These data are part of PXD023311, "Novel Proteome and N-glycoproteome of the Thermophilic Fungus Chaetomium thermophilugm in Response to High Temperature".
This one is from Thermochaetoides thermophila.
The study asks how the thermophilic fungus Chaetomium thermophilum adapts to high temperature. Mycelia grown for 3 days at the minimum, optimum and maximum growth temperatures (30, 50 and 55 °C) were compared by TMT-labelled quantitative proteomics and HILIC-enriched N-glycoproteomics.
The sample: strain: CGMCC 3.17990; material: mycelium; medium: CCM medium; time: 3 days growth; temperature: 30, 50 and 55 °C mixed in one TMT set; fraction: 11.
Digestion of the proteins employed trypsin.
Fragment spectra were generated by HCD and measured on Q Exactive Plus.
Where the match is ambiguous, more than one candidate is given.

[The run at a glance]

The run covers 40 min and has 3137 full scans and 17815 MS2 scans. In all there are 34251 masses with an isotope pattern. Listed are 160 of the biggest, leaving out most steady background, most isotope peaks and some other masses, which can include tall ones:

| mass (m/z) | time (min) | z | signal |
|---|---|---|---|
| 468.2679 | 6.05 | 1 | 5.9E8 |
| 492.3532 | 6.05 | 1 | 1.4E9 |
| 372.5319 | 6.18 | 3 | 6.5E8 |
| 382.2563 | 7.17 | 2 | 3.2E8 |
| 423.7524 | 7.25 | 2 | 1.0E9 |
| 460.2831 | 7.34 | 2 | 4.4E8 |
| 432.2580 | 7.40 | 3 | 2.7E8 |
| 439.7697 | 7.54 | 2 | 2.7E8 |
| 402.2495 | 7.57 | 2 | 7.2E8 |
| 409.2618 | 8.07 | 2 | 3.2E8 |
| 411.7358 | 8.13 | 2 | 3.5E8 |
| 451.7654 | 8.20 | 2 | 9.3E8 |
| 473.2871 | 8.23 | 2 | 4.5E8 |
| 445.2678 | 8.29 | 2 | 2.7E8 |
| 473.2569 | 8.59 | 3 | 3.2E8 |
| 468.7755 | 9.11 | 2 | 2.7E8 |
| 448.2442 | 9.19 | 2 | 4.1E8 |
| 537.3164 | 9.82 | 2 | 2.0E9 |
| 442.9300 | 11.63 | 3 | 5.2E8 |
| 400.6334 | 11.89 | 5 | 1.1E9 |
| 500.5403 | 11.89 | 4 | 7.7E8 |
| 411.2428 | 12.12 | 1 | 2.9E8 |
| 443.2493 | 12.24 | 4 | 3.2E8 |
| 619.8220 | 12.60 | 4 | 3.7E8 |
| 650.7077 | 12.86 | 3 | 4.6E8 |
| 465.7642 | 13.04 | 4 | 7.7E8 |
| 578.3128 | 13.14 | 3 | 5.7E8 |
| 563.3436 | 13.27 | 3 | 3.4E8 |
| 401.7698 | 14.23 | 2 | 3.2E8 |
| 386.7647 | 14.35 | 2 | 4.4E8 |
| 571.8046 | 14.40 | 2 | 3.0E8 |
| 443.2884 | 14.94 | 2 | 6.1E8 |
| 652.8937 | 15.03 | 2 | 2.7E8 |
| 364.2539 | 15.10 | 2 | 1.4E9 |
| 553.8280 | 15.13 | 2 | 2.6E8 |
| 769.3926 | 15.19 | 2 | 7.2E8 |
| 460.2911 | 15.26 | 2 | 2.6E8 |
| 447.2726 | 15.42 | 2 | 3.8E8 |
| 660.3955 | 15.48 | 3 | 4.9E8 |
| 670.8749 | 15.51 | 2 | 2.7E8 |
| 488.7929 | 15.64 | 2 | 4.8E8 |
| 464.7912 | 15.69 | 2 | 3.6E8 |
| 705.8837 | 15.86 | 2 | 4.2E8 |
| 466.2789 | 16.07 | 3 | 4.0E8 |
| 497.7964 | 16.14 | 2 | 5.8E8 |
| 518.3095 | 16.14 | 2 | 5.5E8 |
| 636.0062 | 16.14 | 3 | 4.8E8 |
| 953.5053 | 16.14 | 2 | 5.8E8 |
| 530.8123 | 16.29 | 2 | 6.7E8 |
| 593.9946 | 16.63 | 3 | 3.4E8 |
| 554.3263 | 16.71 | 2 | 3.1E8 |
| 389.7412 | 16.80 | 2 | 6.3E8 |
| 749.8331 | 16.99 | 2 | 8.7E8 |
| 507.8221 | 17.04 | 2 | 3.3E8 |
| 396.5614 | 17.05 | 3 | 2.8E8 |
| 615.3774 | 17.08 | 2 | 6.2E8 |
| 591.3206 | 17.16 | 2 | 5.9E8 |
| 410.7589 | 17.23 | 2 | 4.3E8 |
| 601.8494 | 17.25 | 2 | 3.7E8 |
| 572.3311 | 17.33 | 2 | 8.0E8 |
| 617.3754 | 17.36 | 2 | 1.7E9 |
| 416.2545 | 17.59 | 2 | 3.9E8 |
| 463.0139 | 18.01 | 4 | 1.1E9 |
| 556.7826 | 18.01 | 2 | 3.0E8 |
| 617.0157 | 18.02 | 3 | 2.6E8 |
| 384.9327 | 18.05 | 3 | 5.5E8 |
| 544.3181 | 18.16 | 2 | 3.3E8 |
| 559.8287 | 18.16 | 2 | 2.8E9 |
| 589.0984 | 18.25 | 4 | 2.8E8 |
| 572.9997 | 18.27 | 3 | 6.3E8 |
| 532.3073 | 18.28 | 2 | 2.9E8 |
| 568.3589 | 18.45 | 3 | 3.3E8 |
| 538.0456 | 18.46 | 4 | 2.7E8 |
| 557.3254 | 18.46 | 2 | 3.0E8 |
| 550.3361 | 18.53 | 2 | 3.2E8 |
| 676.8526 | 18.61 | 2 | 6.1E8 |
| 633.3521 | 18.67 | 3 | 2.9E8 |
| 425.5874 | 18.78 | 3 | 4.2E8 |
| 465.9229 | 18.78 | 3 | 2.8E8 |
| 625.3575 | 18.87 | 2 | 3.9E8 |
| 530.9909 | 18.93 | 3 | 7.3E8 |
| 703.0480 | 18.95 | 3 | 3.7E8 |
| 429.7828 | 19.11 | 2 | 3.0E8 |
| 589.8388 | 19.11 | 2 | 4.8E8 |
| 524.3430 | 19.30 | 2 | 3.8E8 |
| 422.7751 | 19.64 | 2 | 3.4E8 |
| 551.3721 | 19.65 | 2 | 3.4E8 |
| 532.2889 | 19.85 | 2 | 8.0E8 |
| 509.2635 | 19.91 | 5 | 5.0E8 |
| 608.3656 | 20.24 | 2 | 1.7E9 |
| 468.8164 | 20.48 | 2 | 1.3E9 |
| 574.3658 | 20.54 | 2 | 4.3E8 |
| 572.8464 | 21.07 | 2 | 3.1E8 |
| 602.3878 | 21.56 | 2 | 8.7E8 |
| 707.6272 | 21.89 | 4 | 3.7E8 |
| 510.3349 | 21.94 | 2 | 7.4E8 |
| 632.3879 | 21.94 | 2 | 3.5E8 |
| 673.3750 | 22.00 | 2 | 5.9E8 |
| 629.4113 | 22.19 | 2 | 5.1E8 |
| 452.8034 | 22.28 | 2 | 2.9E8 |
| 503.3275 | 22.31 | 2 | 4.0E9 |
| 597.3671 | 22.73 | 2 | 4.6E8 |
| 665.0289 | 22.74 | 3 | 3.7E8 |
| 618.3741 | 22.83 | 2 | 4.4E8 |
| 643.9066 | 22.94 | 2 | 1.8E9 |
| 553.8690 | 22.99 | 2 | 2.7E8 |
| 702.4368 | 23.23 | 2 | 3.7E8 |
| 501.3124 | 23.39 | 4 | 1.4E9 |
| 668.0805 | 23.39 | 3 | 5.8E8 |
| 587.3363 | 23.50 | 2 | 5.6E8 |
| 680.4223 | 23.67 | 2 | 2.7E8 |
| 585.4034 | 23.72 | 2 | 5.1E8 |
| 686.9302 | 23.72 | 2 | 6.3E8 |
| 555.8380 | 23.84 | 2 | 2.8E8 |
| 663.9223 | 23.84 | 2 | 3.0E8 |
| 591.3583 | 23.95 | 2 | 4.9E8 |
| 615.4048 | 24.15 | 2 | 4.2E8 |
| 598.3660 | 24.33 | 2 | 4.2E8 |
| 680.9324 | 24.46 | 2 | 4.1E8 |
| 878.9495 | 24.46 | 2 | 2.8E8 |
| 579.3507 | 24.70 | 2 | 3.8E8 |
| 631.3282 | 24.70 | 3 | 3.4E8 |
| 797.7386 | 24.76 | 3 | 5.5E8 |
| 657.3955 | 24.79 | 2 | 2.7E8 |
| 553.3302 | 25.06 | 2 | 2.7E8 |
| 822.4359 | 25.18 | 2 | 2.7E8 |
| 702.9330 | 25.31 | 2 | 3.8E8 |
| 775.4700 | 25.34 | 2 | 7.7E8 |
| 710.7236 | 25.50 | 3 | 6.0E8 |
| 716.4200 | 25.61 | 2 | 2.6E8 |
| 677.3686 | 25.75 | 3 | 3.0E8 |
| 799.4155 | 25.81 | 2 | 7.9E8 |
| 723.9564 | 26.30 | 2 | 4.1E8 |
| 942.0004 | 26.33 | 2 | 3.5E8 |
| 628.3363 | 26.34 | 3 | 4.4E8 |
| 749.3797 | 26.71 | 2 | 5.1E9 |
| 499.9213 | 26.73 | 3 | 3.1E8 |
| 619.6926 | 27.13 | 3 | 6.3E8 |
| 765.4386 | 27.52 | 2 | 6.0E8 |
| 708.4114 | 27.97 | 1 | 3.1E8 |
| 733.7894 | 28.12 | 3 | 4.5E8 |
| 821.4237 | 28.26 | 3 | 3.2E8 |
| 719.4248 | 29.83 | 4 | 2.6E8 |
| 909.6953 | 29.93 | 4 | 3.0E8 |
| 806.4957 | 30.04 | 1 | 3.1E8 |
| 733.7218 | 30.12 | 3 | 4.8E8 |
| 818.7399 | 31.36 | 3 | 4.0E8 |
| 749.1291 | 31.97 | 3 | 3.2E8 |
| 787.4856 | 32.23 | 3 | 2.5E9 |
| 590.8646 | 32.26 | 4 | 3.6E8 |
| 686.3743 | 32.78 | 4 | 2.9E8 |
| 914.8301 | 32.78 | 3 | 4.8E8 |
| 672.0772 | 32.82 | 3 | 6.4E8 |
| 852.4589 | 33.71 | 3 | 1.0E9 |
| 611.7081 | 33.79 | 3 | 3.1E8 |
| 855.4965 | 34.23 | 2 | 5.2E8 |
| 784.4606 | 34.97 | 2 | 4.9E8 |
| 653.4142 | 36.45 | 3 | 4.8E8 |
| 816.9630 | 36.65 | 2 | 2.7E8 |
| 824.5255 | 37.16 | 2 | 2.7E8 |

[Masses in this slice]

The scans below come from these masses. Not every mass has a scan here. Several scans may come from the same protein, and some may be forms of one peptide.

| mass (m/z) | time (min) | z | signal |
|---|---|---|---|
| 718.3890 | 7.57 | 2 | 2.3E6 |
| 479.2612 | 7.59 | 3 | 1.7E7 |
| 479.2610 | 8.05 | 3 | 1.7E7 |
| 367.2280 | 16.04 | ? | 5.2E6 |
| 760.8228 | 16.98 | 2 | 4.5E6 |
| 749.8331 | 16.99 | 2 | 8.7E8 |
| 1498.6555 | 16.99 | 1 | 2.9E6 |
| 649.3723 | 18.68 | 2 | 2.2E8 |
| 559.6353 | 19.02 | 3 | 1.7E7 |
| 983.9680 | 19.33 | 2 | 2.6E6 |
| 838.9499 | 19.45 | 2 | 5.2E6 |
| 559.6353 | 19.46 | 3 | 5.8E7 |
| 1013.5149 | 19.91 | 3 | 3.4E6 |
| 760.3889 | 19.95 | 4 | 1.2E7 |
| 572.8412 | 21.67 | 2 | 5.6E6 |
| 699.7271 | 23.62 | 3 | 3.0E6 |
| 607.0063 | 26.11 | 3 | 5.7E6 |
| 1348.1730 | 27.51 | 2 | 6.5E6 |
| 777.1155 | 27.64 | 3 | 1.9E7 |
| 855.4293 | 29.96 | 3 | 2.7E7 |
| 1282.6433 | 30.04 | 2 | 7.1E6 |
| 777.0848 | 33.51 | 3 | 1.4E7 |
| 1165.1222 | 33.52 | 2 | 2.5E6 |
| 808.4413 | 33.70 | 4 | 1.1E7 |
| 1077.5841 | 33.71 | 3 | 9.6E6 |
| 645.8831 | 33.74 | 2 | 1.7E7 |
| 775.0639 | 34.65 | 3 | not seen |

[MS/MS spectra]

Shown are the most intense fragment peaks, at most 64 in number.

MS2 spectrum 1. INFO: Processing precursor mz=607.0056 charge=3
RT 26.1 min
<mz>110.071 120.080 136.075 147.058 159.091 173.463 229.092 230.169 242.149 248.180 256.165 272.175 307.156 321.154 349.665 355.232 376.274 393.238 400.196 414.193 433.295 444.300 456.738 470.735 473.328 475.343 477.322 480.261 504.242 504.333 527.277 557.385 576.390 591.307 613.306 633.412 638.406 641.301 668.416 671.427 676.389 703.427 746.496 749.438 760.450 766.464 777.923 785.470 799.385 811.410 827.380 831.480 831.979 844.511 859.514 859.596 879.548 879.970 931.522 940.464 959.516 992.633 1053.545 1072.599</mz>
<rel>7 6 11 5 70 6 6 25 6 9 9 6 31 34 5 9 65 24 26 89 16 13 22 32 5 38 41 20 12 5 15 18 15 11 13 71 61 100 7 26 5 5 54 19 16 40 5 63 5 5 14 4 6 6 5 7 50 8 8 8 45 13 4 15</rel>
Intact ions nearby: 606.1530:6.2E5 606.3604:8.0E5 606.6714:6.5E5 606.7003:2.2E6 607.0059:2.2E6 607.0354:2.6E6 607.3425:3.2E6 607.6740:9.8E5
Matched peaks: b3 (641.301), b4 2+ (414.193), immonium W (159.091), y1 (376.274), y3 (638.406), y5 (879.548), y4 (766.464), y2 (475.343), b3 2+ (321.154), b5 2+ (470.735), tag ion (230.169), y4-NH3 (749.438), b6 2+ (527.277), b4 (827.380), a3 (613.306), y6 (992.633), b2 (504.242), immonium Y (136.075), b7 2+ (591.307), int. ILQ (355.232), b5 (940.464), immonium H (110.071), int. LQ (242.149), a4 (799.385), b6 (1053.545)
Candidate: (tmt)-NC(cam)HWILQYVK(tmt)
Probability: 99%
Source protein: Chitin synthase (CTHT_0062640, G0SE66, Chaetomium thermophilum)

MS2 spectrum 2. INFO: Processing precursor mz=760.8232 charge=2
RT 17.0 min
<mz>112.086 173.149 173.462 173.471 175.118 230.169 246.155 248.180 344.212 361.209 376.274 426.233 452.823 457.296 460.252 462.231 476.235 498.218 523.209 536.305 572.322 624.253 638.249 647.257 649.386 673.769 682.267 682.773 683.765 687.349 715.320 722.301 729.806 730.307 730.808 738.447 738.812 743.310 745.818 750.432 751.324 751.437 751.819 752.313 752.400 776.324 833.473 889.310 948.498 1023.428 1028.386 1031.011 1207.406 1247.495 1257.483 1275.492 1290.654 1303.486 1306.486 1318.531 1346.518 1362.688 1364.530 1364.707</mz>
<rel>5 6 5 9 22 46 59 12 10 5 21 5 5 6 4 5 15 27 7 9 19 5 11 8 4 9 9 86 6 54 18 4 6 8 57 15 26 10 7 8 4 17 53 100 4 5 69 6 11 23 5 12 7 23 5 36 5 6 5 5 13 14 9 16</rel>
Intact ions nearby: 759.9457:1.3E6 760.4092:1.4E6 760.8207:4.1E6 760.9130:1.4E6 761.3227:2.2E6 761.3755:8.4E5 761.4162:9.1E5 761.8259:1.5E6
Matched peaks: precursor-NH3 2+ (752.313), y2 (246.155), precursor-H2O 2+ (751.819), tag ion (230.169), b8 (1275.492), b2 (498.218), a8 (1247.495), y8 (1023.428), y1 (175.118), b9 (1346.518), y4 (462.231), immonium R-NH3 (112.086), b8-H2O (1257.483), a9 (1318.531), b1 (361.209)
Candidate: (tmt)-MDTC(cam)NWSEAR, carrying a sodium ion in place of a proton (+21.982 Da) at an undetermined site
Probability: 90%
Source protein: Elongation factor 1-alpha (CTHT_0012210, G0S136, Chaetomium thermophilum)

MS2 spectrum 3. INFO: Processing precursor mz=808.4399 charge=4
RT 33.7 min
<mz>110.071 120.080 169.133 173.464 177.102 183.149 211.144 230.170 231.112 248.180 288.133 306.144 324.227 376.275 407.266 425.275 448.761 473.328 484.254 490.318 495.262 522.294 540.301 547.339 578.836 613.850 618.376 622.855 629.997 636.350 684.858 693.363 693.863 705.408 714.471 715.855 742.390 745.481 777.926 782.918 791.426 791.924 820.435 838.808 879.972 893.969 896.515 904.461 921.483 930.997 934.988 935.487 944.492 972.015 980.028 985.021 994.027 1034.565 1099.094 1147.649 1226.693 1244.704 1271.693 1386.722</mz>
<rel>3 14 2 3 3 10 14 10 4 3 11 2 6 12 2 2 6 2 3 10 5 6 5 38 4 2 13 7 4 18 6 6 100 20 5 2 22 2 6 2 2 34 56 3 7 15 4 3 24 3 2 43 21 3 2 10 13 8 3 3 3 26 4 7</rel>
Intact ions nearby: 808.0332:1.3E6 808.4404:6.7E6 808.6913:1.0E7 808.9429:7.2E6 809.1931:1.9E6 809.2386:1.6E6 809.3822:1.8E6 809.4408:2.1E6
Matched peaks: b10 2+ (693.863), y6 (820.435), b15-H2O 2+ (935.487), y3 (547.339), b12 2+ (791.924), y10 (1244.704), y7 (921.483), b11 2+ (742.390), b15 2+ (944.492), y5 (705.408), b9 2+ (636.350), b14 2+ (893.969), immonium F (120.080), int. LP (211.144), b16 2+ (994.027), y4 (618.376), y1 (376.275), int. GFT-H2O (288.133), int. LP-CO (183.149), tag ion (230.170), y2 (490.318), b16-H2O 2+ (985.021), y8 (1034.565), y10 2+ (622.855), b10 (1386.722), int. PLL (324.227), b10-H2O 2+ (684.858), b7 2+ (522.294), b6 2+ (448.761), int. PLLTD (540.301), b6 (896.515), b8 2+ (578.836), b9 (1271.693), y10-H2O (1226.693), b18 2+ (1099.094), y17-NH3 2+ (972.015), y9 (1147.649), y7-NH3 (904.461), y10-H2O 2+ (613.850), int. PLLT (425.275), b12-H2O 2+ (782.918), int. GFT (306.144)
Candidate: (tmt)-RLPANDFLDDPVGFTVPLLTDSAGNK(tmt)
Probability: 99%
Source protein: Tyrosine--tRNA ligase (CTHT_0059090, G0SD63, Chaetomium thermophilum)

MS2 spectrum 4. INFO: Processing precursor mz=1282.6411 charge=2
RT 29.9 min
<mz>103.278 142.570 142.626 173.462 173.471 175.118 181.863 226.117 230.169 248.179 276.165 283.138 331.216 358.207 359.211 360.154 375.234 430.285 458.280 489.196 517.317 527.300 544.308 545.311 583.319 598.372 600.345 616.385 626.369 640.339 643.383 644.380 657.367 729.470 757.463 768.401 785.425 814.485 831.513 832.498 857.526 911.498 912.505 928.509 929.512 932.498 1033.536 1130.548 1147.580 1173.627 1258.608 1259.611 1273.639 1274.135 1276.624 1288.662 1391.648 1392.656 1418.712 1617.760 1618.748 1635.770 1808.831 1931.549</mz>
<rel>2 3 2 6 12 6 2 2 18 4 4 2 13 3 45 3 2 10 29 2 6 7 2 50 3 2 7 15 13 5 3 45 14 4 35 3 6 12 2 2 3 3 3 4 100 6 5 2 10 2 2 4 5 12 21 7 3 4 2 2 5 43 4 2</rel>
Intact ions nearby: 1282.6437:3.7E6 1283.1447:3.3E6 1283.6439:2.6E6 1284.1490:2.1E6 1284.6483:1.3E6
Matched peaks: b7 (929.512), b3 (545.311), b4 (644.380), b1 (359.211), y14 (1635.770), b5 (757.463), b2 (458.280), y11 (1276.624), tag ion (230.169), a4 (616.385), y6 (657.367), b4-H2O (626.369), a1 (331.216), precursor-NH3 2+ (1274.135), b6 (814.485), a2 (430.285), y10 (1147.580), b10 (1288.662), y5 (600.345), b3-H2O (527.300), y1 (175.118), y7 (785.425), a3 (517.317), y8 (932.498), y14-NH3 (1618.748), y9 (1033.536), precursor-H2O 2+ (1273.639), y6-NH3 (640.339), y2 (276.165), a5 (729.470), y12 M+1 (1392.656), b7-H2O M+1 (912.505), y5-NH3 (583.319), b7-H2O (911.498), y12 (1391.648), y3-NH3 (358.207), y7-NH3 (768.401), int. DPF (360.154), b9 (1173.627), y14-H2O (1617.760), int. PQ (226.117), int. QGP (283.138), y11-H2O (1258.608), y3 (375.234), int. PFDE (489.196), y10-NH3 (1130.548)
Candidate: (tmt)-EVSVLGDPFDENTFQGPQVTR
Probability: 99%
Source protein: aldehyde dehydrogenase (NAD(+)) (CTHT_0024230, G0S5B6, Chaetomium thermophilum)

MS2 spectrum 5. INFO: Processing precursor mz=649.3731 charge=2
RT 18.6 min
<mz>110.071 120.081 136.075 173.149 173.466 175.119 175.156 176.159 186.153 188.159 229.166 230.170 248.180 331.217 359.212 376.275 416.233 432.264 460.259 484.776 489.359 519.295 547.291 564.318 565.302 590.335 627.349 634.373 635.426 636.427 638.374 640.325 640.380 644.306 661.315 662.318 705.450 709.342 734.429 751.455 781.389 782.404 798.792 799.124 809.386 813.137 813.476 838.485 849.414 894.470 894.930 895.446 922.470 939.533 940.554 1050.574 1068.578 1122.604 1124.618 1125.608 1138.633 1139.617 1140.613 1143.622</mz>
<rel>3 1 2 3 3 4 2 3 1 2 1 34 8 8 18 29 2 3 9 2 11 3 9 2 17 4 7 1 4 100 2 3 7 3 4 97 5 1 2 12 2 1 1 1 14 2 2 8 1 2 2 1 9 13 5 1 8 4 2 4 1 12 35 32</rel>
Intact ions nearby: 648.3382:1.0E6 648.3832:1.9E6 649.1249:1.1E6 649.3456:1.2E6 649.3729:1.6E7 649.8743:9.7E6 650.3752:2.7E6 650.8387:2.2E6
Matched peaks: y3 (636.427), b4 (662.318), tag ion (230.170), y1 (376.275), b1 (359.212), b5 (809.386), y6 (939.533), y4 (751.455), y2 (489.359), b6 (922.470), b3 (547.291), b2 (460.259), y5 (838.485), a1 (331.217), a2 (432.264), b4-H2O (644.306), a3 (519.295), a6 (894.470), y4-NH3 (734.429), a5 (781.389), immonium F (120.081)
Candidate: (tmt)-ETSN(deam)FIK(tmt)
Probability: 99%
Source protein: Elongation factor 1-alpha (CTHT_0012210, G0S136, Chaetomium thermophilum)

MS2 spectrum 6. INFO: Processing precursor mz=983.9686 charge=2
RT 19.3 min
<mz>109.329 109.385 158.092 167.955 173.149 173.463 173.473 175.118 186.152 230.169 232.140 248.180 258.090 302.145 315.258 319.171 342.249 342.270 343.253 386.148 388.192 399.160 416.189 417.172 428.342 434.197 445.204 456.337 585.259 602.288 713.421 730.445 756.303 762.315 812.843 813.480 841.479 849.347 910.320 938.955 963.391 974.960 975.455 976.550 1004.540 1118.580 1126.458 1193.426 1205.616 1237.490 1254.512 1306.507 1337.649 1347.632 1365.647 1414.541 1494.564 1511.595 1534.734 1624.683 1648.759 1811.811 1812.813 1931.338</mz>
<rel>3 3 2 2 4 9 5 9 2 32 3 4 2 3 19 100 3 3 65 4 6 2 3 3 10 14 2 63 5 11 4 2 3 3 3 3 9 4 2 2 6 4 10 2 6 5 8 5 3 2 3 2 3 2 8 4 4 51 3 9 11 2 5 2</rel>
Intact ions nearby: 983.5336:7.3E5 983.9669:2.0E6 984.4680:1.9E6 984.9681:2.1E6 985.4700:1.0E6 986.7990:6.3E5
Matched peaks: y3 (319.171), b1 (343.253), b2 (456.337), y13 (1511.595), tag ion (230.169), a1 (315.258), y4 (434.197), b12 (1648.759), y6 (602.288), a2 (428.342), precursor-NH3 2+ (975.455), y14 (1624.683), y1 (175.118), b5 (841.479), b9 (1365.647), y10 (1126.458), b6 (1004.540), y9 (963.391), b7 (1118.580), y6-NH3 (585.259), y13-NH3 (1494.564), y8 (849.347), y12 (1414.541), int. PC(cam)Q (386.148), b4 (713.421), precursor-H2O 2+ (974.960), a9 (1337.649), y13 2+ (756.303), b8 (1205.616), y4-NH3 (417.172), y4-H2O (416.189), y3-NH3 (302.145), y2 (232.140), y11 (1254.512), y7 (762.315), y14 2+ (812.843), a5 (813.480), int. PC(cam) (258.090), a6 (976.550), y1-NH3 (158.092), b9-H2O (1347.632), y11-NH3 (1237.490)
Candidate: (tmt)-LLPC(cam)QYNSC(cam)PAN(deam)SGR
Probability: 99%
Source protein: Acid phosphatase-like protein (CTHT_0072020, G0SFT1, Chaetomium thermophilum)

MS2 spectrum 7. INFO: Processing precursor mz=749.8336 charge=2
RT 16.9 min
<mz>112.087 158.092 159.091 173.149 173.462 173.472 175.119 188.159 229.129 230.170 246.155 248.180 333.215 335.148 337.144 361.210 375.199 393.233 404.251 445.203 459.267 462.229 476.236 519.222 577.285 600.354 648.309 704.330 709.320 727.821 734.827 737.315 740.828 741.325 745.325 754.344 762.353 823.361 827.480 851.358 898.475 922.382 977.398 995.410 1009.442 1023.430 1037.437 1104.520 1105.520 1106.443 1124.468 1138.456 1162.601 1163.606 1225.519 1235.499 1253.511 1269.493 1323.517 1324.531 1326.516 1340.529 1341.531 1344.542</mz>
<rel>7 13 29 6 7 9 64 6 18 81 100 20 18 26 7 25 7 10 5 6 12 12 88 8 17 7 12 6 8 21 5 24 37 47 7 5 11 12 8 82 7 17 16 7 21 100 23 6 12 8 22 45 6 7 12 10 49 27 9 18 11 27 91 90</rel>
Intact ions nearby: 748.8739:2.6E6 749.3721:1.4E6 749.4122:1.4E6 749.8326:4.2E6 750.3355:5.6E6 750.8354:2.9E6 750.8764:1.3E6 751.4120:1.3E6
Compared with scan 2, the neutral mass is about 21.98 Da lighter. The peaks in common include that scan's b1, y1, y2, y4 and y8. Moved by the same mass: scan 2's b2 to 476.236, b8 to 1253.511.
Matched peaks: y2 (246.155), y8 (1023.430), b2 (476.236), b5 (851.358), tag ion (230.170), y1 (175.119), b8 (1253.511), precursor-NH3 2+ (741.325), y9 (1138.456), precursor-H2O 2+ (740.828), immonium W (159.091), b1 (361.210), b4 (737.315), b6 (1037.437), b7 (1124.468), a6 (1009.442), y2-NH3 (229.129), a1 (333.215), y7 (922.382), b3 (577.285), y1-NH3 (158.092), y5 (648.309), a5 (823.361), y4 (462.229), a8 (1225.519), y6 (762.353), b8-H2O (1235.499), a4 (709.320), y6-NH3 (745.325), immonium R-NH3 (112.087), y3 (375.199), y4-NH3 (445.203)
Candidate: (tmt)-MDTC(cam)NWSEAR
Probability: 99%
Source protein: Elongation factor 1-alpha (CTHT_0012210, G0S136, Chaetomium thermophilum)

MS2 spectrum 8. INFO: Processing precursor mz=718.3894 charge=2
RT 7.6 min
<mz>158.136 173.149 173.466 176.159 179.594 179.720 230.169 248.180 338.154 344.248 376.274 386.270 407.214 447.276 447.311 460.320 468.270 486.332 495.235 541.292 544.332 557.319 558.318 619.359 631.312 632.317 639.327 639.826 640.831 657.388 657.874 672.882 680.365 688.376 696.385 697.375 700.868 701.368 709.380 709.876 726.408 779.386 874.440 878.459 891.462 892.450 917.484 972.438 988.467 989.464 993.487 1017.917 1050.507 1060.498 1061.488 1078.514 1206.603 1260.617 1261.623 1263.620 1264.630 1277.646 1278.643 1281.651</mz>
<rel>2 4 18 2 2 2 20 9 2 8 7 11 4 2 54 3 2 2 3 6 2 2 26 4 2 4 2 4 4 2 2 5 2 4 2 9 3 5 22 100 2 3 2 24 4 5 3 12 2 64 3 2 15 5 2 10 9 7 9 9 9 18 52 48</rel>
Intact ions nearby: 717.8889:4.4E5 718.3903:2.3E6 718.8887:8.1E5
Matched peaks: precursor-NH3 2+ (709.876), b7 (989.464), y2 (447.311), b3 (558.318), y6 (878.459), precursor-H2O 2+ (709.380), tag ion (230.169), y8 (1050.507), b7-NH3 (972.438), b1 (386.270), y1 (376.274), b3-NH3 (541.292), b8 (1060.498), y4 (619.359), y5 (779.386), y7 (993.487), b7 2+ (495.235), b4 (657.388), b6 (874.440), y3-H2O (544.332)
Candidate: (tmt)-RGN(deam)VC(cam)GDAK(tmt)
Probability: 99%
Source protein: Elongation factor 1-alpha (CTHT_0012210, G0S136, Chaetomium thermophilum)

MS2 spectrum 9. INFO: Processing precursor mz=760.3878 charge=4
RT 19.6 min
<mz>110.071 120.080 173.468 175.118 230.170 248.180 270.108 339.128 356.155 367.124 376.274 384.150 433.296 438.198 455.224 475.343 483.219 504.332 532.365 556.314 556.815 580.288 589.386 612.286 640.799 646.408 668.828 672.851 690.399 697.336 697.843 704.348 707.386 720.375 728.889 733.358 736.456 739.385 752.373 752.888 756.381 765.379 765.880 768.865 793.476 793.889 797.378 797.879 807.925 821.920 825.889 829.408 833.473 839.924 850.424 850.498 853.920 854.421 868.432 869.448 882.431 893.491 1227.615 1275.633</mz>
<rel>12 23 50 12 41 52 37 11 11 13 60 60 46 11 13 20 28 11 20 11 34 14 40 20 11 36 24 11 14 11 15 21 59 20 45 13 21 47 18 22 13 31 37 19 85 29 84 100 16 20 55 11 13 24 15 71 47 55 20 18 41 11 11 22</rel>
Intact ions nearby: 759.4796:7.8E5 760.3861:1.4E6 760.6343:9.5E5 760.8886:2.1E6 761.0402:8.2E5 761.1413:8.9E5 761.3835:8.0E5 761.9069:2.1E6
Matched peaks: b11 2+ M+1 (797.879), y5 (793.476), b11 2+ (797.378), int. PGDN (384.150), y1 (376.274), b12 2+ (825.889), tag ion (230.170), b13 2+ (882.431), y3 (589.386), int. PGD (270.108), int. PGDNV (483.219), b9 2+ (668.828), immonium F (120.080), y4 (736.456), b10 2+ (704.348), b8 2+ (612.286), y2 (475.343), y13-NH3 2+ (807.925), immonium H (110.071), b5 (829.408)
Candidate: (tmt)-SVEM(ox)HHEQLAE(cam)GLPGDNVGFNVK(tmt)
Probability: 45%
Lower-ranked matches: (tmt)-SVEM(ox)HHEQLAEGLPGD(cam)NVGFNVK(tmt), 20%; something else, 35%
Source protein: Elongation factor 1-alpha (CTHT_0012210, G0S136, Chaetomium thermophilum), if the peptide is right

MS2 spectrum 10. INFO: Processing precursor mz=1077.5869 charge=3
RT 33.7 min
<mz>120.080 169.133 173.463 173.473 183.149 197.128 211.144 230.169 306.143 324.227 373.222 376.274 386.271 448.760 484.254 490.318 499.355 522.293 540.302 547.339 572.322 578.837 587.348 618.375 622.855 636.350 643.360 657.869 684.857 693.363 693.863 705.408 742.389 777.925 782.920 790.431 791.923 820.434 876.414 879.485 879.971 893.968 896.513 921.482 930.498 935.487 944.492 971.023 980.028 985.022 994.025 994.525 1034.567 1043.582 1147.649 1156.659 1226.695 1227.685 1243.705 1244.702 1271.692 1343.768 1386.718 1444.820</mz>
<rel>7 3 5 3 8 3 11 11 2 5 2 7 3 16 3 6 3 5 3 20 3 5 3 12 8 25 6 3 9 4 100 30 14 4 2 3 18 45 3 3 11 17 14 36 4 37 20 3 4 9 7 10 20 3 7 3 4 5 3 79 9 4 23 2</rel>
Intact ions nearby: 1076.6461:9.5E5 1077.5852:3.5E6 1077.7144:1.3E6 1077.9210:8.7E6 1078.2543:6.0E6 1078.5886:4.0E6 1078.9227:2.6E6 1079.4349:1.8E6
Same neutral mass as scan 3, in a different charge state and at about the same time. Shared peaks include that scan's y4, y5, y6, y7, y8, y9, y10 and y10 2+.
Matched peaks: b10 2+ (693.863), y10 (1244.702), y6 (820.434), b15-H2O 2+ (935.487), y7 (921.482), y5 (705.408), b9 2+ (636.350), b10 (1386.718), y8 (1034.567), y3 (547.339), b15 2+ (944.492), b12 2+ (791.923), b14 2+ (893.968), b6 2+ (448.760), b11 2+ (742.389), b6 (896.513), y4 (618.375), int. LP (211.144), tag ion (230.169), b16 2+ M+1 (994.525), b16-H2O 2+ (985.022), b9 (1271.692), b10-H2O 2+ (684.857), int. LP-CO (183.149), y10 2+ (622.855), y9 (1147.649), b16 2+ (994.025), y1 (376.274), immonium F (120.080), y2 (490.318), y10-NH3 (1227.685), int. PLL (324.227), b7 2+ (522.293), b8 2+ (578.837), y10-H2O (1226.695), y11 (1343.768), b1 (386.271), int. PLLTD (540.302), a9 (1243.705), b8 (1156.659), b7 (1043.582), int. PV (197.128), b2 (499.355), int. PV-CO (169.133), b6-NH3 (879.485), b12-H2O 2+ (782.920), y12 (1444.820), int. GFT (306.143)
Candidate: (tmt)-RLPANDFLDDPVGFTVPLLTDSAGNK(tmt)
Probability: 99%
Source protein: Tyrosine--tRNA ligase (CTHT_0059090, G0SD63, Chaetomium thermophilum)

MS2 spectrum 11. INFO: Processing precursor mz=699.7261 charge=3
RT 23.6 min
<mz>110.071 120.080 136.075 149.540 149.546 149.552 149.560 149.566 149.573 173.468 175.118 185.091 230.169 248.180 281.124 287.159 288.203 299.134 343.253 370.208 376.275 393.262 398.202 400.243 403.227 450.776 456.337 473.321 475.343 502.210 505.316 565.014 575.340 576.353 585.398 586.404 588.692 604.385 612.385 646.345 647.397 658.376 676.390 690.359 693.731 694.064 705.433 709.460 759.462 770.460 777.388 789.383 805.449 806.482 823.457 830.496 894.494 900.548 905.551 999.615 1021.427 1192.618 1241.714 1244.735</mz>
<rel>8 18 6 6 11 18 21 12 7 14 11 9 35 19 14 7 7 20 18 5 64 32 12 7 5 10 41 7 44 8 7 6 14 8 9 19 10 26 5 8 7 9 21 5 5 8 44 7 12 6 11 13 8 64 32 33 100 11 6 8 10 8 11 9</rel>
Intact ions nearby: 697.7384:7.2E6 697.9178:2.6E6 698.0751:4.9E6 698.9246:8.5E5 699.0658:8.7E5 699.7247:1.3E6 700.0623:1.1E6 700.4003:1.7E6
Matched peaks: b6 (894.494), y1 (376.275), y5 (806.482), y4 (705.433), y2 (475.343), tag ion (230.169), b6-CH4SO (830.496), b5 (823.457), y3 (604.385), b4 (676.390), int. PSN (299.134), immonium F (120.080), b3 (575.340), int. PSN-H2O (281.124), int. PSNV (398.202), b5-CH4SO (759.462), int. PS (185.091), b4-H2O (658.376), b5-H2O (805.449), b9 (1192.618), y6 (905.551)
Candidate: (tmt)-M(ox)VVTFAPSNVTTEVK(tmt)
Probability: 99%
Source protein: Elongation factor 1-alpha (CTHT_0012210, G0S136, Chaetomium thermophilum)

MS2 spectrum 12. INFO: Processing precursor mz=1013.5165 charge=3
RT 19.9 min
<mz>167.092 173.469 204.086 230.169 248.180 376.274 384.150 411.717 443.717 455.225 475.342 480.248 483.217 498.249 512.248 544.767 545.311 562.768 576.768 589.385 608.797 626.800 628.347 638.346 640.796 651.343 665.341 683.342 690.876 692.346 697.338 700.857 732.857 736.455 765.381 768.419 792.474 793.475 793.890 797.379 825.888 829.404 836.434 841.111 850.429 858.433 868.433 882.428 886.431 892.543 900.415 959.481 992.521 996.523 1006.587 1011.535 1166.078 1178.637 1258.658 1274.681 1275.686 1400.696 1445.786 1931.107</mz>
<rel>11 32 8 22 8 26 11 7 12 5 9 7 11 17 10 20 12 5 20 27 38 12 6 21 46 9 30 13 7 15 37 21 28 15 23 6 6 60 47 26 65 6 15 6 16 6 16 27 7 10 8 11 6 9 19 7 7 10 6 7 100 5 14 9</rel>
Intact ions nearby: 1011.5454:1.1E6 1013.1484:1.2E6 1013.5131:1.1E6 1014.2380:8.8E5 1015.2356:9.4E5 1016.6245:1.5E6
Matched peaks: y10 (1275.686), b12 2+ (825.888), y5 (793.475), b8 2+ (640.796), b9 2+ (697.338), b10 2+ (732.857), b13 2+ (882.428), y3 (589.385), b11 2+ (797.379), y1 (376.274), tag ion (230.169), y10 2+ (638.346), b7 2+ (576.768), y7 (1006.587), y4 (736.455), b4 (692.346), y12 (1445.786), b3 (545.311), b5 2+ (443.717), b6-CH4SO (959.481), int. PGDNV (483.217), int. PGDN (384.150), y6 (892.543), b6 2+ (512.248), y9 (1178.637), y2 (475.342), b5 (886.431), b4-CH4SO (628.347), a5 (858.433), y10-NH3 (1258.658)
Candidate: (tmt)-SVEM(ox)H(cam)HEQLAEGLPGDNVGFNVK(tmt)
Probability: 70%
Lower-ranked matches: (tmt)-SVEM(ox)HH(cam)EQLAEGLPGDNVGFNVK(tmt), 20%
Source protein: Elongation factor 1-alpha (CTHT_0012210, G0S136, Chaetomium thermophilum)

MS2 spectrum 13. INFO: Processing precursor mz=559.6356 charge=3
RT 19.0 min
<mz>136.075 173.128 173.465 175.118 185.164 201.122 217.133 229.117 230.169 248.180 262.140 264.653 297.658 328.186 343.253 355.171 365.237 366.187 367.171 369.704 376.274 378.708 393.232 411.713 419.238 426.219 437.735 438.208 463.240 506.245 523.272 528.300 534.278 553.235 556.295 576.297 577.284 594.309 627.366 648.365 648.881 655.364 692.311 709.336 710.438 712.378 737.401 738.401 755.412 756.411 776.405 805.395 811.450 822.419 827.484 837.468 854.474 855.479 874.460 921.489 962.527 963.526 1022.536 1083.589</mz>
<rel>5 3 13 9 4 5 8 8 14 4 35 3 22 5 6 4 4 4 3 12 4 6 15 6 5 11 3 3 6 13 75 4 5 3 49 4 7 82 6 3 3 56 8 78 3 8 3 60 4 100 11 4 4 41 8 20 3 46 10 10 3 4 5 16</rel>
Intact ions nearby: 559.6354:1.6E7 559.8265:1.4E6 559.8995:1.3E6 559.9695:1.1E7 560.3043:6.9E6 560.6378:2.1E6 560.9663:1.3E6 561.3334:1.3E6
Matched peaks: b4 (756.411), y5 (594.309), y6 (709.336), y4 (523.272), b4-H2O (738.401), b3 (655.364), b2 (556.295), b5 (855.479), y7 (822.419), y4 2+ (262.140), y5 2+ (297.658), b5-H2O (837.468), b7 (1083.589), b1 (393.232), tag ion (230.169), y4-NH3 (506.245), y3 (426.219), y8 (921.489), y1 (175.118), y6-NH3 (692.311), int. ID (229.117), a5 (827.484), y5-NH3 (577.284), y7 2+ (411.713), a3 (627.366), y9 (1022.536), int. VT (201.122), immonium Y (136.075), int. VID (328.186), y6 2+ (355.171), y7-NH3 (805.395), a2 (528.300), a1 (365.237), int. VT-CO (173.128)
Candidate: (tmt)-YYVTVIDAPGH(cam)R
Probability: 75%
Lower-ranked matches: something else, 25%
Source protein: Elongation factor 1-alpha (CTHT_0012210, G0S136, Chaetomium thermophilum), if the peptide is right

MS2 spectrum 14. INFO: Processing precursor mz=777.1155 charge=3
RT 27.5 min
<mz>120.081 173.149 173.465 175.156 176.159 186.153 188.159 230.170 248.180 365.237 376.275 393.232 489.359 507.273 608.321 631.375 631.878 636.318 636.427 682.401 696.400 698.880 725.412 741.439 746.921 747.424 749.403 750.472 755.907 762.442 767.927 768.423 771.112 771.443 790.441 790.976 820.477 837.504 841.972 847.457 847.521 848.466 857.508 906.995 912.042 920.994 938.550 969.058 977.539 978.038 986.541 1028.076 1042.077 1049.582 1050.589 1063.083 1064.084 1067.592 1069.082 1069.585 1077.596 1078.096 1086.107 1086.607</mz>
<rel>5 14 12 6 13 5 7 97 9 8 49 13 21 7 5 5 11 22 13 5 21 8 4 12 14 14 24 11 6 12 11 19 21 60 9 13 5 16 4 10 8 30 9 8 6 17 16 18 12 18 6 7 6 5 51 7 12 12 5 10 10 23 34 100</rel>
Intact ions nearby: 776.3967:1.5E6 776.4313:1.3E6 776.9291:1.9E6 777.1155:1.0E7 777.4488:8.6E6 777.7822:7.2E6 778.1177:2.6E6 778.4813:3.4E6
Compared with scan 5, the neutral mass is about 1031.59 Da heavier. Recurring here: that scan's y1, y2 and y3.
Matched peaks: tag ion (230.170), precursor-NH3 3+ (771.443), y1 (376.275), b5 (848.466), b4 (749.403), b3 (636.318), b7 2+ (696.400), y2 (489.359), precursor-H2O 3+ (771.112), b12 2+ M+1 (978.038), y12 2+ (969.058), b11 2+ (920.994), y6 (938.550), y5 (837.504), b8 2+ M+1 (747.424), b8 2+ (746.921), b1 (393.232), y3 (636.427), y9 2+ (790.976), b12 2+ (977.539), y8 2+ (741.439), y4 (750.472), b10 2+ (847.457), b9 2+ (790.441), y10 2+ (847.521), a1 (365.237), b2 (507.273), y11 2+ (912.042), a3 (608.321), y5-NH3 (820.477), immonium F (120.081)
Candidate: (tmt)-YNEIVK(tmt)E(cam)TSNFIK(tmt)
Probability: 55%
Lower-ranked matches: something else, 45%
Source protein: Elongation factor 1-alpha (CTHT_0012210, G0S136, Chaetomium thermophilum), if the peptide is right

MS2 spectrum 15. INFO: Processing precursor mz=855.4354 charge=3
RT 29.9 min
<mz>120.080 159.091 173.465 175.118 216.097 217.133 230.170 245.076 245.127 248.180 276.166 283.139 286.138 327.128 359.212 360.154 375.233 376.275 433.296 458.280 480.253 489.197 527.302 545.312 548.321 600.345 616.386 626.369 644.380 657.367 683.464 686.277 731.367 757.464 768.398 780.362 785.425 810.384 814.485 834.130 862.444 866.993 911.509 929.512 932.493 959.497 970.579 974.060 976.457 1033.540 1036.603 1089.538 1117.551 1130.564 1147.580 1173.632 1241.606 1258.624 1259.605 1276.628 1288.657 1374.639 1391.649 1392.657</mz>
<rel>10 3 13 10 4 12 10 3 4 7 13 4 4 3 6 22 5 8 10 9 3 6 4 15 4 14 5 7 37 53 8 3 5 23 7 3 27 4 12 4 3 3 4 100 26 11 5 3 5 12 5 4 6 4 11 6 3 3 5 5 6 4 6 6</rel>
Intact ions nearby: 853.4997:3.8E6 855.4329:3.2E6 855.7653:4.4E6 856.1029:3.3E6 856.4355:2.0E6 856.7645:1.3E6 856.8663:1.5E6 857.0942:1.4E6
The same neutral mass as scan 4, at another charge and at about the same time. Shared peaks include scan 4's y5, y6, y7, y8, y9, y10, y11 and y12.
Matched peaks: b7 (929.512), y6 (657.367), b4 (644.380), y7 (785.425), y8 (932.493), b5 (757.464), int. DPF (360.154), b3 (545.312), y5 (600.345), y2 (276.166), y9 (1033.540), b6 (814.485), int. PF-CO (217.133), y10 (1147.580), tag ion (230.170), immonium F (120.080), y1 (175.118), b2 (458.280), y7-NH3 (768.398), b4-H2O (626.369), b1 (359.212), int. PFDE (489.197), y12 M+1 (1392.657), y12 (1391.649), b9 (1173.632), b10 (1288.657), y11 (1276.628), a4 (616.386), y3 (375.233), y11-NH3 (1259.605), y10-NH3 (1130.564), b7-H2O (911.509), b3-H2O (527.302), int. PF (245.127), int. LGD (286.138), int. NT (216.097), int. QGP (283.139), y11-H2O (1258.624), int. DE (245.076)
Candidate: (tmt)-EVSVLGDPFDENTFQGPQVTR
Probability: 90%
Source protein: aldehyde dehydrogenase (NAD(+)) (CTHT_0024230, G0S5B6, Chaetomium thermophilum)

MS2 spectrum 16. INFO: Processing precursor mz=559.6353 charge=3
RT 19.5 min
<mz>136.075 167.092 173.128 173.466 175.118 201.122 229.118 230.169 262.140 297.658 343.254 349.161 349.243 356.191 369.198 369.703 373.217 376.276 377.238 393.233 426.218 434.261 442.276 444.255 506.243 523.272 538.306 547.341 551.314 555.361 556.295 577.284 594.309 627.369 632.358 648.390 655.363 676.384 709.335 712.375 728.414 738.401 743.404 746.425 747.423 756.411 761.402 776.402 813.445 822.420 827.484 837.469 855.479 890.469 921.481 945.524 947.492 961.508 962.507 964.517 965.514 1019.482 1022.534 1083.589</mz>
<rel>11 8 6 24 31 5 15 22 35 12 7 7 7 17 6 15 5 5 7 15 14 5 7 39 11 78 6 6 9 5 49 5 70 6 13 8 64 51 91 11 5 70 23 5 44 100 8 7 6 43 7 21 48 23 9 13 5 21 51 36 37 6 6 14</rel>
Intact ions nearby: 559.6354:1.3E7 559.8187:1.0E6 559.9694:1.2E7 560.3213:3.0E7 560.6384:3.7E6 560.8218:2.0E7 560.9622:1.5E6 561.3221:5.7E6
Matched peaks: b4 (756.411), y6 (709.335), y4 (523.272), y5 (594.309), b4-H2O (738.401), b3 (655.363), b2 (556.295), b5 (855.479), y7 (822.420), y4 2+ (262.140), y1 (175.118), tag ion (230.169), b5-H2O (837.469), b1 (393.233), int. ID (229.118), y3 (426.218), b7 (1083.589), y5 2+ (297.658), y4-NH3 (506.243), immonium Y (136.075), y8 (921.481), int. PGH(cam) (349.161), a5 (827.484), int. VT-CO (173.128), a3 (627.369), y2 (369.198), y9 (1022.534), int. VT (201.122), y5-NH3 (577.284), a4 (728.414)
Candidate: (tmt)-YYVTVIDAPGH(cam)R
Probability: 90%
Source protein: Elongation factor 1-alpha (CTHT_0012210, G0S136, Chaetomium thermophilum)

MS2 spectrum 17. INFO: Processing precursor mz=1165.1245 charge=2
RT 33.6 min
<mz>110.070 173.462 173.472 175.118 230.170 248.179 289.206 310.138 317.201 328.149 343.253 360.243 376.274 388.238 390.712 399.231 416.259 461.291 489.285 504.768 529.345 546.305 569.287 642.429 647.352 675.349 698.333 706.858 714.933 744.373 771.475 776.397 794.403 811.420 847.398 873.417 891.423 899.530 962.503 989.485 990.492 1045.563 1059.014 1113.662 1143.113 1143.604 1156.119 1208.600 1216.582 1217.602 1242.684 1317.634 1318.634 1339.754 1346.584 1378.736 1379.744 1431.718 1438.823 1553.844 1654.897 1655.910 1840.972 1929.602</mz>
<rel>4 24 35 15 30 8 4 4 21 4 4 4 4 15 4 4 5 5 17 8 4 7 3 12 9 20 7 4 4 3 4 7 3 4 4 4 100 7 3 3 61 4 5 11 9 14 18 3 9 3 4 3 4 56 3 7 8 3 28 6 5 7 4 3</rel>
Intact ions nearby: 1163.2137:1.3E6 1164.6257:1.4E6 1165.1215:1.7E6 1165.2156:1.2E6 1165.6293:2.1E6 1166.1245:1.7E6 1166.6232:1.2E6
Matched peaks: b7 (891.423), b8 (990.492), y11 (1339.754), tag ion (230.170), y12 (1438.823), b1 (317.201), b5 (675.349), precursor-H2O 2+ (1156.119), b3 (489.285), b2 (388.238), y1 (175.118), y5 (642.429), y9 (1113.662), a5 (647.352), b10 (1216.582), b4 (546.305), y7 (899.530), int. PETIQE (698.333), y14 M+1 (1655.910), b6 (776.397), y13 (1553.844), a3 (461.291), y14 (1654.897), y3 (416.259), a2 (360.243), int. PET (328.149), y6 (771.475), a1 (289.206), int. PET-H2O (310.138), y16 (1840.972), b7-H2O (873.417), b11 M+1 (1318.634), y4 (529.345), y3-NH3 (399.231), int. PETIQ (569.287), b11 (1317.634), y17-H2O 2+ (962.503)
Candidate: (tmt)-SATGETDVPETIQELILQR
Probability: 99%
Source protein: Chitin synthase (CTHT_0062640, G0SE66, Chaetomium thermophilum)

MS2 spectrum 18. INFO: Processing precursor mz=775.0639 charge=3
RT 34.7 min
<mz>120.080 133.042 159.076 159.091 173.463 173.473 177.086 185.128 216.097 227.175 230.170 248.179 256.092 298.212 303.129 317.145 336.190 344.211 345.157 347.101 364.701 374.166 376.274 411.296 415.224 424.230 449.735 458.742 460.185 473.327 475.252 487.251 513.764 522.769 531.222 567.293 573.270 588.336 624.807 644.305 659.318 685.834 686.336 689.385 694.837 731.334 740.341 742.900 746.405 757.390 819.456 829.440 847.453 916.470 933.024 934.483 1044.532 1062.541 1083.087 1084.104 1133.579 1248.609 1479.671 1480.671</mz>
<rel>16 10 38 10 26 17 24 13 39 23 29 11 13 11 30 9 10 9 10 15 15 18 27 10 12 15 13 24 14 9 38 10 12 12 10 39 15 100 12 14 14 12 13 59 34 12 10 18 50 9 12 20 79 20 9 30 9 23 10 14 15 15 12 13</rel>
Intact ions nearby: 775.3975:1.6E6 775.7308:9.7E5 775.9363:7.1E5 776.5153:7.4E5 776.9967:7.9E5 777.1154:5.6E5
Matched peaks: b3 (588.336), b6 (847.453), b4 (689.385), b5 (746.405), y3-H2O (216.097), b2 (475.252), y2-H2O (159.076), b7 (934.483), y4-H2O (303.129), tag ion (230.170), y2 (177.086), b8 (1062.541), int. IL (227.175), b7-H2O (916.470), b6-H2O (829.440), y5-H2O (374.166), int. ADC(cam) (347.101), b10 (1248.609), b9 (1133.579), int. DC(cam)AI (460.185), b12 M+1 (1480.671), int. AI (185.128), b12 (1479.671), a6 (819.456), int. AIL (298.212), int. C(cam)AI (345.157), immonium C(cam) (133.042), int. AILI (411.296), y6-H2O (487.251), b8-H2O (1044.532), b1 (344.211), int. TSQ (317.145)
Candidate: (tmt)-NMITGTSQADC(cam)AILIIASGTG
Probability: 99%
Source protein: Elongation factor 1-alpha (CTHT_0012210, G0S136, Chaetomium thermophilum)

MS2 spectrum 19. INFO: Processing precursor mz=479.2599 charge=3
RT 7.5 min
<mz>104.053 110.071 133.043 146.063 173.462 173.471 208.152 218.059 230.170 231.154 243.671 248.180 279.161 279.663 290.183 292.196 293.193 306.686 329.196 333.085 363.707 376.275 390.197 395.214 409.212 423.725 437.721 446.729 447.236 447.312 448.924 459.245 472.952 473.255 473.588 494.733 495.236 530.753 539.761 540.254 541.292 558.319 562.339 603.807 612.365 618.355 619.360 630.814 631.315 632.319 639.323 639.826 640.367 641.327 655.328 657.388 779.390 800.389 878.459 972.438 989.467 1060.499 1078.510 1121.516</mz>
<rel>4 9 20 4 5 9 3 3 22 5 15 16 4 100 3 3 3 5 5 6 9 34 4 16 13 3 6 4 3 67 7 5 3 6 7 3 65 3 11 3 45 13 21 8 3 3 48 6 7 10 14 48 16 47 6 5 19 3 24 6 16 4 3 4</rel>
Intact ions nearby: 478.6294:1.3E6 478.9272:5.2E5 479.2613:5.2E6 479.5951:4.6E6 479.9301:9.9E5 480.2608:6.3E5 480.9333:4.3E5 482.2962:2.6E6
Same neutral mass as scan 8, in a different charge state and at about the same time. Shared peaks include scan 8's b7, b7 2+, b8, y1, y2, y4, y5 and y6.
Matched peaks: b3 2+ (279.663), y2 (447.312), b7 2+ (495.236), y4 (619.360), b3-NH3 (541.292), y1 (376.275), y6 (878.459), tag ion (230.170), y3 (562.339), immonium C(cam) (133.043), y5 (779.390), b7 (989.467), b5 2+ (409.212), b3 (558.319), precursor-NH3 3+ (473.588), int. C(cam)GD (333.085), b7-NH3 (972.438), b6 2+ (437.721), precursor-H2O 3+ (473.255), b4 (657.388), b4 2+ (329.196), y5 2+ (390.197), b8 (1060.499), b8 2+ (530.753), int. C(cam)G (218.059), b5-NH3 (800.389)
Candidate: (tmt)-RGN(deam)VC(cam)GDAK(tmt)
Probability: 95%
Source protein: Elongation factor 1-alpha (CTHT_0012210, G0S136, Chaetomium thermophilum)

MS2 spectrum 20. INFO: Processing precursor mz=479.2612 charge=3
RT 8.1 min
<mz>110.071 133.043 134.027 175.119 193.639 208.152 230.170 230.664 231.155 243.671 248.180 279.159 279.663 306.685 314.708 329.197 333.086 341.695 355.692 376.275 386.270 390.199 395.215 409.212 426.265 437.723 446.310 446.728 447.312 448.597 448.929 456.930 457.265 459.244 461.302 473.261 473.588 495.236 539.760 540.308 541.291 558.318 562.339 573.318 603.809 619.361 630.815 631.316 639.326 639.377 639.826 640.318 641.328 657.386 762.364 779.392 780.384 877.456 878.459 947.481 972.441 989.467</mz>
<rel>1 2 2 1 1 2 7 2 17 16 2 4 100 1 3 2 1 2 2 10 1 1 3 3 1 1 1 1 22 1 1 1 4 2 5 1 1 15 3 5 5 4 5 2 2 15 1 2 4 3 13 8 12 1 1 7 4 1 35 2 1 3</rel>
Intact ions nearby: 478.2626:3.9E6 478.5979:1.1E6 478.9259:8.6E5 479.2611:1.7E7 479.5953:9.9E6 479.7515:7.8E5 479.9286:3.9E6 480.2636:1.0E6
Same neutral mass as scan 8, at another charge and at about the same time. The peaks in common include scan 8's b4, b7, b7 2+, y1, y2, y4, y5 and y6.
Matched peaks: b3 2+ (279.663), y6 (878.459), y2 (447.312), y4 (619.361), b7 2+ (495.236), y1 (376.275), y5 (779.392), tag ion (230.170), y3 (562.339), b3-NH3 (541.291), b3-H2O (540.308), b3 (558.318), b7 (989.467), b5 2+ (409.212), b4-H2O (639.377), immonium C(cam) (133.043), b4 2+ (329.197), precursor-NH3 3+ (473.588), y5 2+ (390.199), int. C(cam)GD (333.086), b1 2+ (193.639), b2-NH3 (426.265), b7-NH3 (972.441), precursor-H2O 3+ (473.261), b6 2+ (437.723), b1 (386.270), y5-NH3 (762.364), b4 (657.386)
Candidate: (tmt)-RGN(deam)VC(cam)GDAK(tmt)
Probability: 99%
Source protein: Elongation factor 1-alpha (CTHT_0012210, G0S136, Chaetomium thermophilum)

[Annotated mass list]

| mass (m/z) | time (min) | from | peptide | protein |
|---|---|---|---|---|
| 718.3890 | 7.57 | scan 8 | (tmt)-RGN(deam)VC(cam)GDAK(tmt) | Elongation factor 1-alpha (G0S136) |
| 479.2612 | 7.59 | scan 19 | (tmt)-RGN(deam)VC(cam)GDAK(tmt) | Elongation factor 1-alpha (G0S136) |
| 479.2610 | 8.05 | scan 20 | (tmt)-RGN(deam)VC(cam)GDAK(tmt) | Elongation factor 1-alpha (G0S136) |
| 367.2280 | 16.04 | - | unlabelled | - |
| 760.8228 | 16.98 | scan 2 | (tmt)-MDTC(cam)NWSEAR plus a sodium ion in place of a proton (+21.982 Da), site not determined | Elongation factor 1-alpha (G0S136) |
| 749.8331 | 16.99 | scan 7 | (tmt)-MDTC(cam)NWSEAR | Elongation factor 1-alpha (G0S136) |
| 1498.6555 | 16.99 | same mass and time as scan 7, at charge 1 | (tmt)-MDTC(cam)NWSEAR | Elongation factor 1-alpha (G0S136) |
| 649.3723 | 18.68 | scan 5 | (tmt)-ETSN(deam)FIK(tmt) | Elongation factor 1-alpha (G0S136) |
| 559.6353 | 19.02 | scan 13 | (tmt)-YYVTVIDAPGH(cam)R (uncertain) | Elongation factor 1-alpha (G0S136), if the peptide is right |
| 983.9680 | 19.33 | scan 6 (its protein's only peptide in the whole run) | (tmt)-LLPC(cam)QYNSC(cam)PAN(deam)SGR | Acid phosphatase-like protein (G0SFT1) (rests on one peptide) |
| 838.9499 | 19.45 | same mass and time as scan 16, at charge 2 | (tmt)-YYVTVIDAPGH(cam)R | Elongation factor 1-alpha (G0S136) |
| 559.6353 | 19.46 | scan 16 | (tmt)-YYVTVIDAPGH(cam)R | Elongation factor 1-alpha (G0S136) |
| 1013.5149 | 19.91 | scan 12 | (tmt)-SVEM(ox)H(cam)HEQLAEGLPGDNVGFNVK(tmt) (site uncertain) | Elongation factor 1-alpha (G0S136) |
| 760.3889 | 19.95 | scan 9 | (tmt)-SVEM(ox)HHEQLAE(cam)GLPGDNVGFNVK(tmt) (only a guess) | Elongation factor 1-alpha (G0S136), if the peptide is right |
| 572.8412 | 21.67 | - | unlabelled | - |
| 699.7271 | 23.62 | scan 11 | (tmt)-M(ox)VVTFAPSNVTTEVK(tmt) | Elongation factor 1-alpha (G0S136) |
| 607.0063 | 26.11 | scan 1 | (tmt)-NC(cam)HWILQYVK(tmt) | Chitin synthase (G0SE66) |
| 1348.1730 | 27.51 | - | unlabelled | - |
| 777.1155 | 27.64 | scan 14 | (tmt)-YNEIVK(tmt)E(cam)TSNFIK(tmt) (uncertain) | Elongation factor 1-alpha (G0S136), if the peptide is right |
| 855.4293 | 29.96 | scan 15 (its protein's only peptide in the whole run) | (tmt)-EVSVLGDPFDENTFQGPQVTR | aldehyde dehydrogenase (NAD(+)) (G0S5B6) (rests on one peptide) |
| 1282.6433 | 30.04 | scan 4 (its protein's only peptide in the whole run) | (tmt)-EVSVLGDPFDENTFQGPQVTR | aldehyde dehydrogenase (NAD(+)) (G0S5B6) (rests on one peptide) |
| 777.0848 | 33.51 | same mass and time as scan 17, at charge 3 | (tmt)-SATGETDVPETIQELILQR | Chitin synthase (G0SE66) |
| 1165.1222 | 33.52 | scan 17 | (tmt)-SATGETDVPETIQELILQR | Chitin synthase (G0SE66) |
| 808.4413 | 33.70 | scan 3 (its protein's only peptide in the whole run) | (tmt)-RLPANDFLDDPVGFTVPLLTDSAGNK(tmt) | Tyrosine--tRNA ligase (G0SD63) (rests on one peptide) |
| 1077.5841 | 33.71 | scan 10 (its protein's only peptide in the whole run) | (tmt)-RLPANDFLDDPVGFTVPLLTDSAGNK(tmt) | Tyrosine--tRNA ligase (G0SD63) (rests on one peptide) |
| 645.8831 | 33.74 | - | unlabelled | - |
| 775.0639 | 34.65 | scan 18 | (tmt)-NMITGTSQADC(cam)AILIIASGTG | Elongation factor 1-alpha (G0S136) |

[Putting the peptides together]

- Scans 1 and 17: 2 peptides of Chitin synthase (CTHT_0062640, G0SE66, Chaetomium thermophilum). These scans cover residues 499-527 of its 890 residues.
- Scans 2, 5, 7, 8, 11, 12, 16, 18, 19 and 20: 7 peptides of Elongation factor 1-alpha (CTHT_0012210, G0S136, Chaetomium thermophilum). These scans cover residues 86-97, 102-122, 156-165, 172-178, 275-312 and 321-329 of its 460 residues. Scans 9, 13 and 14 may belong here too.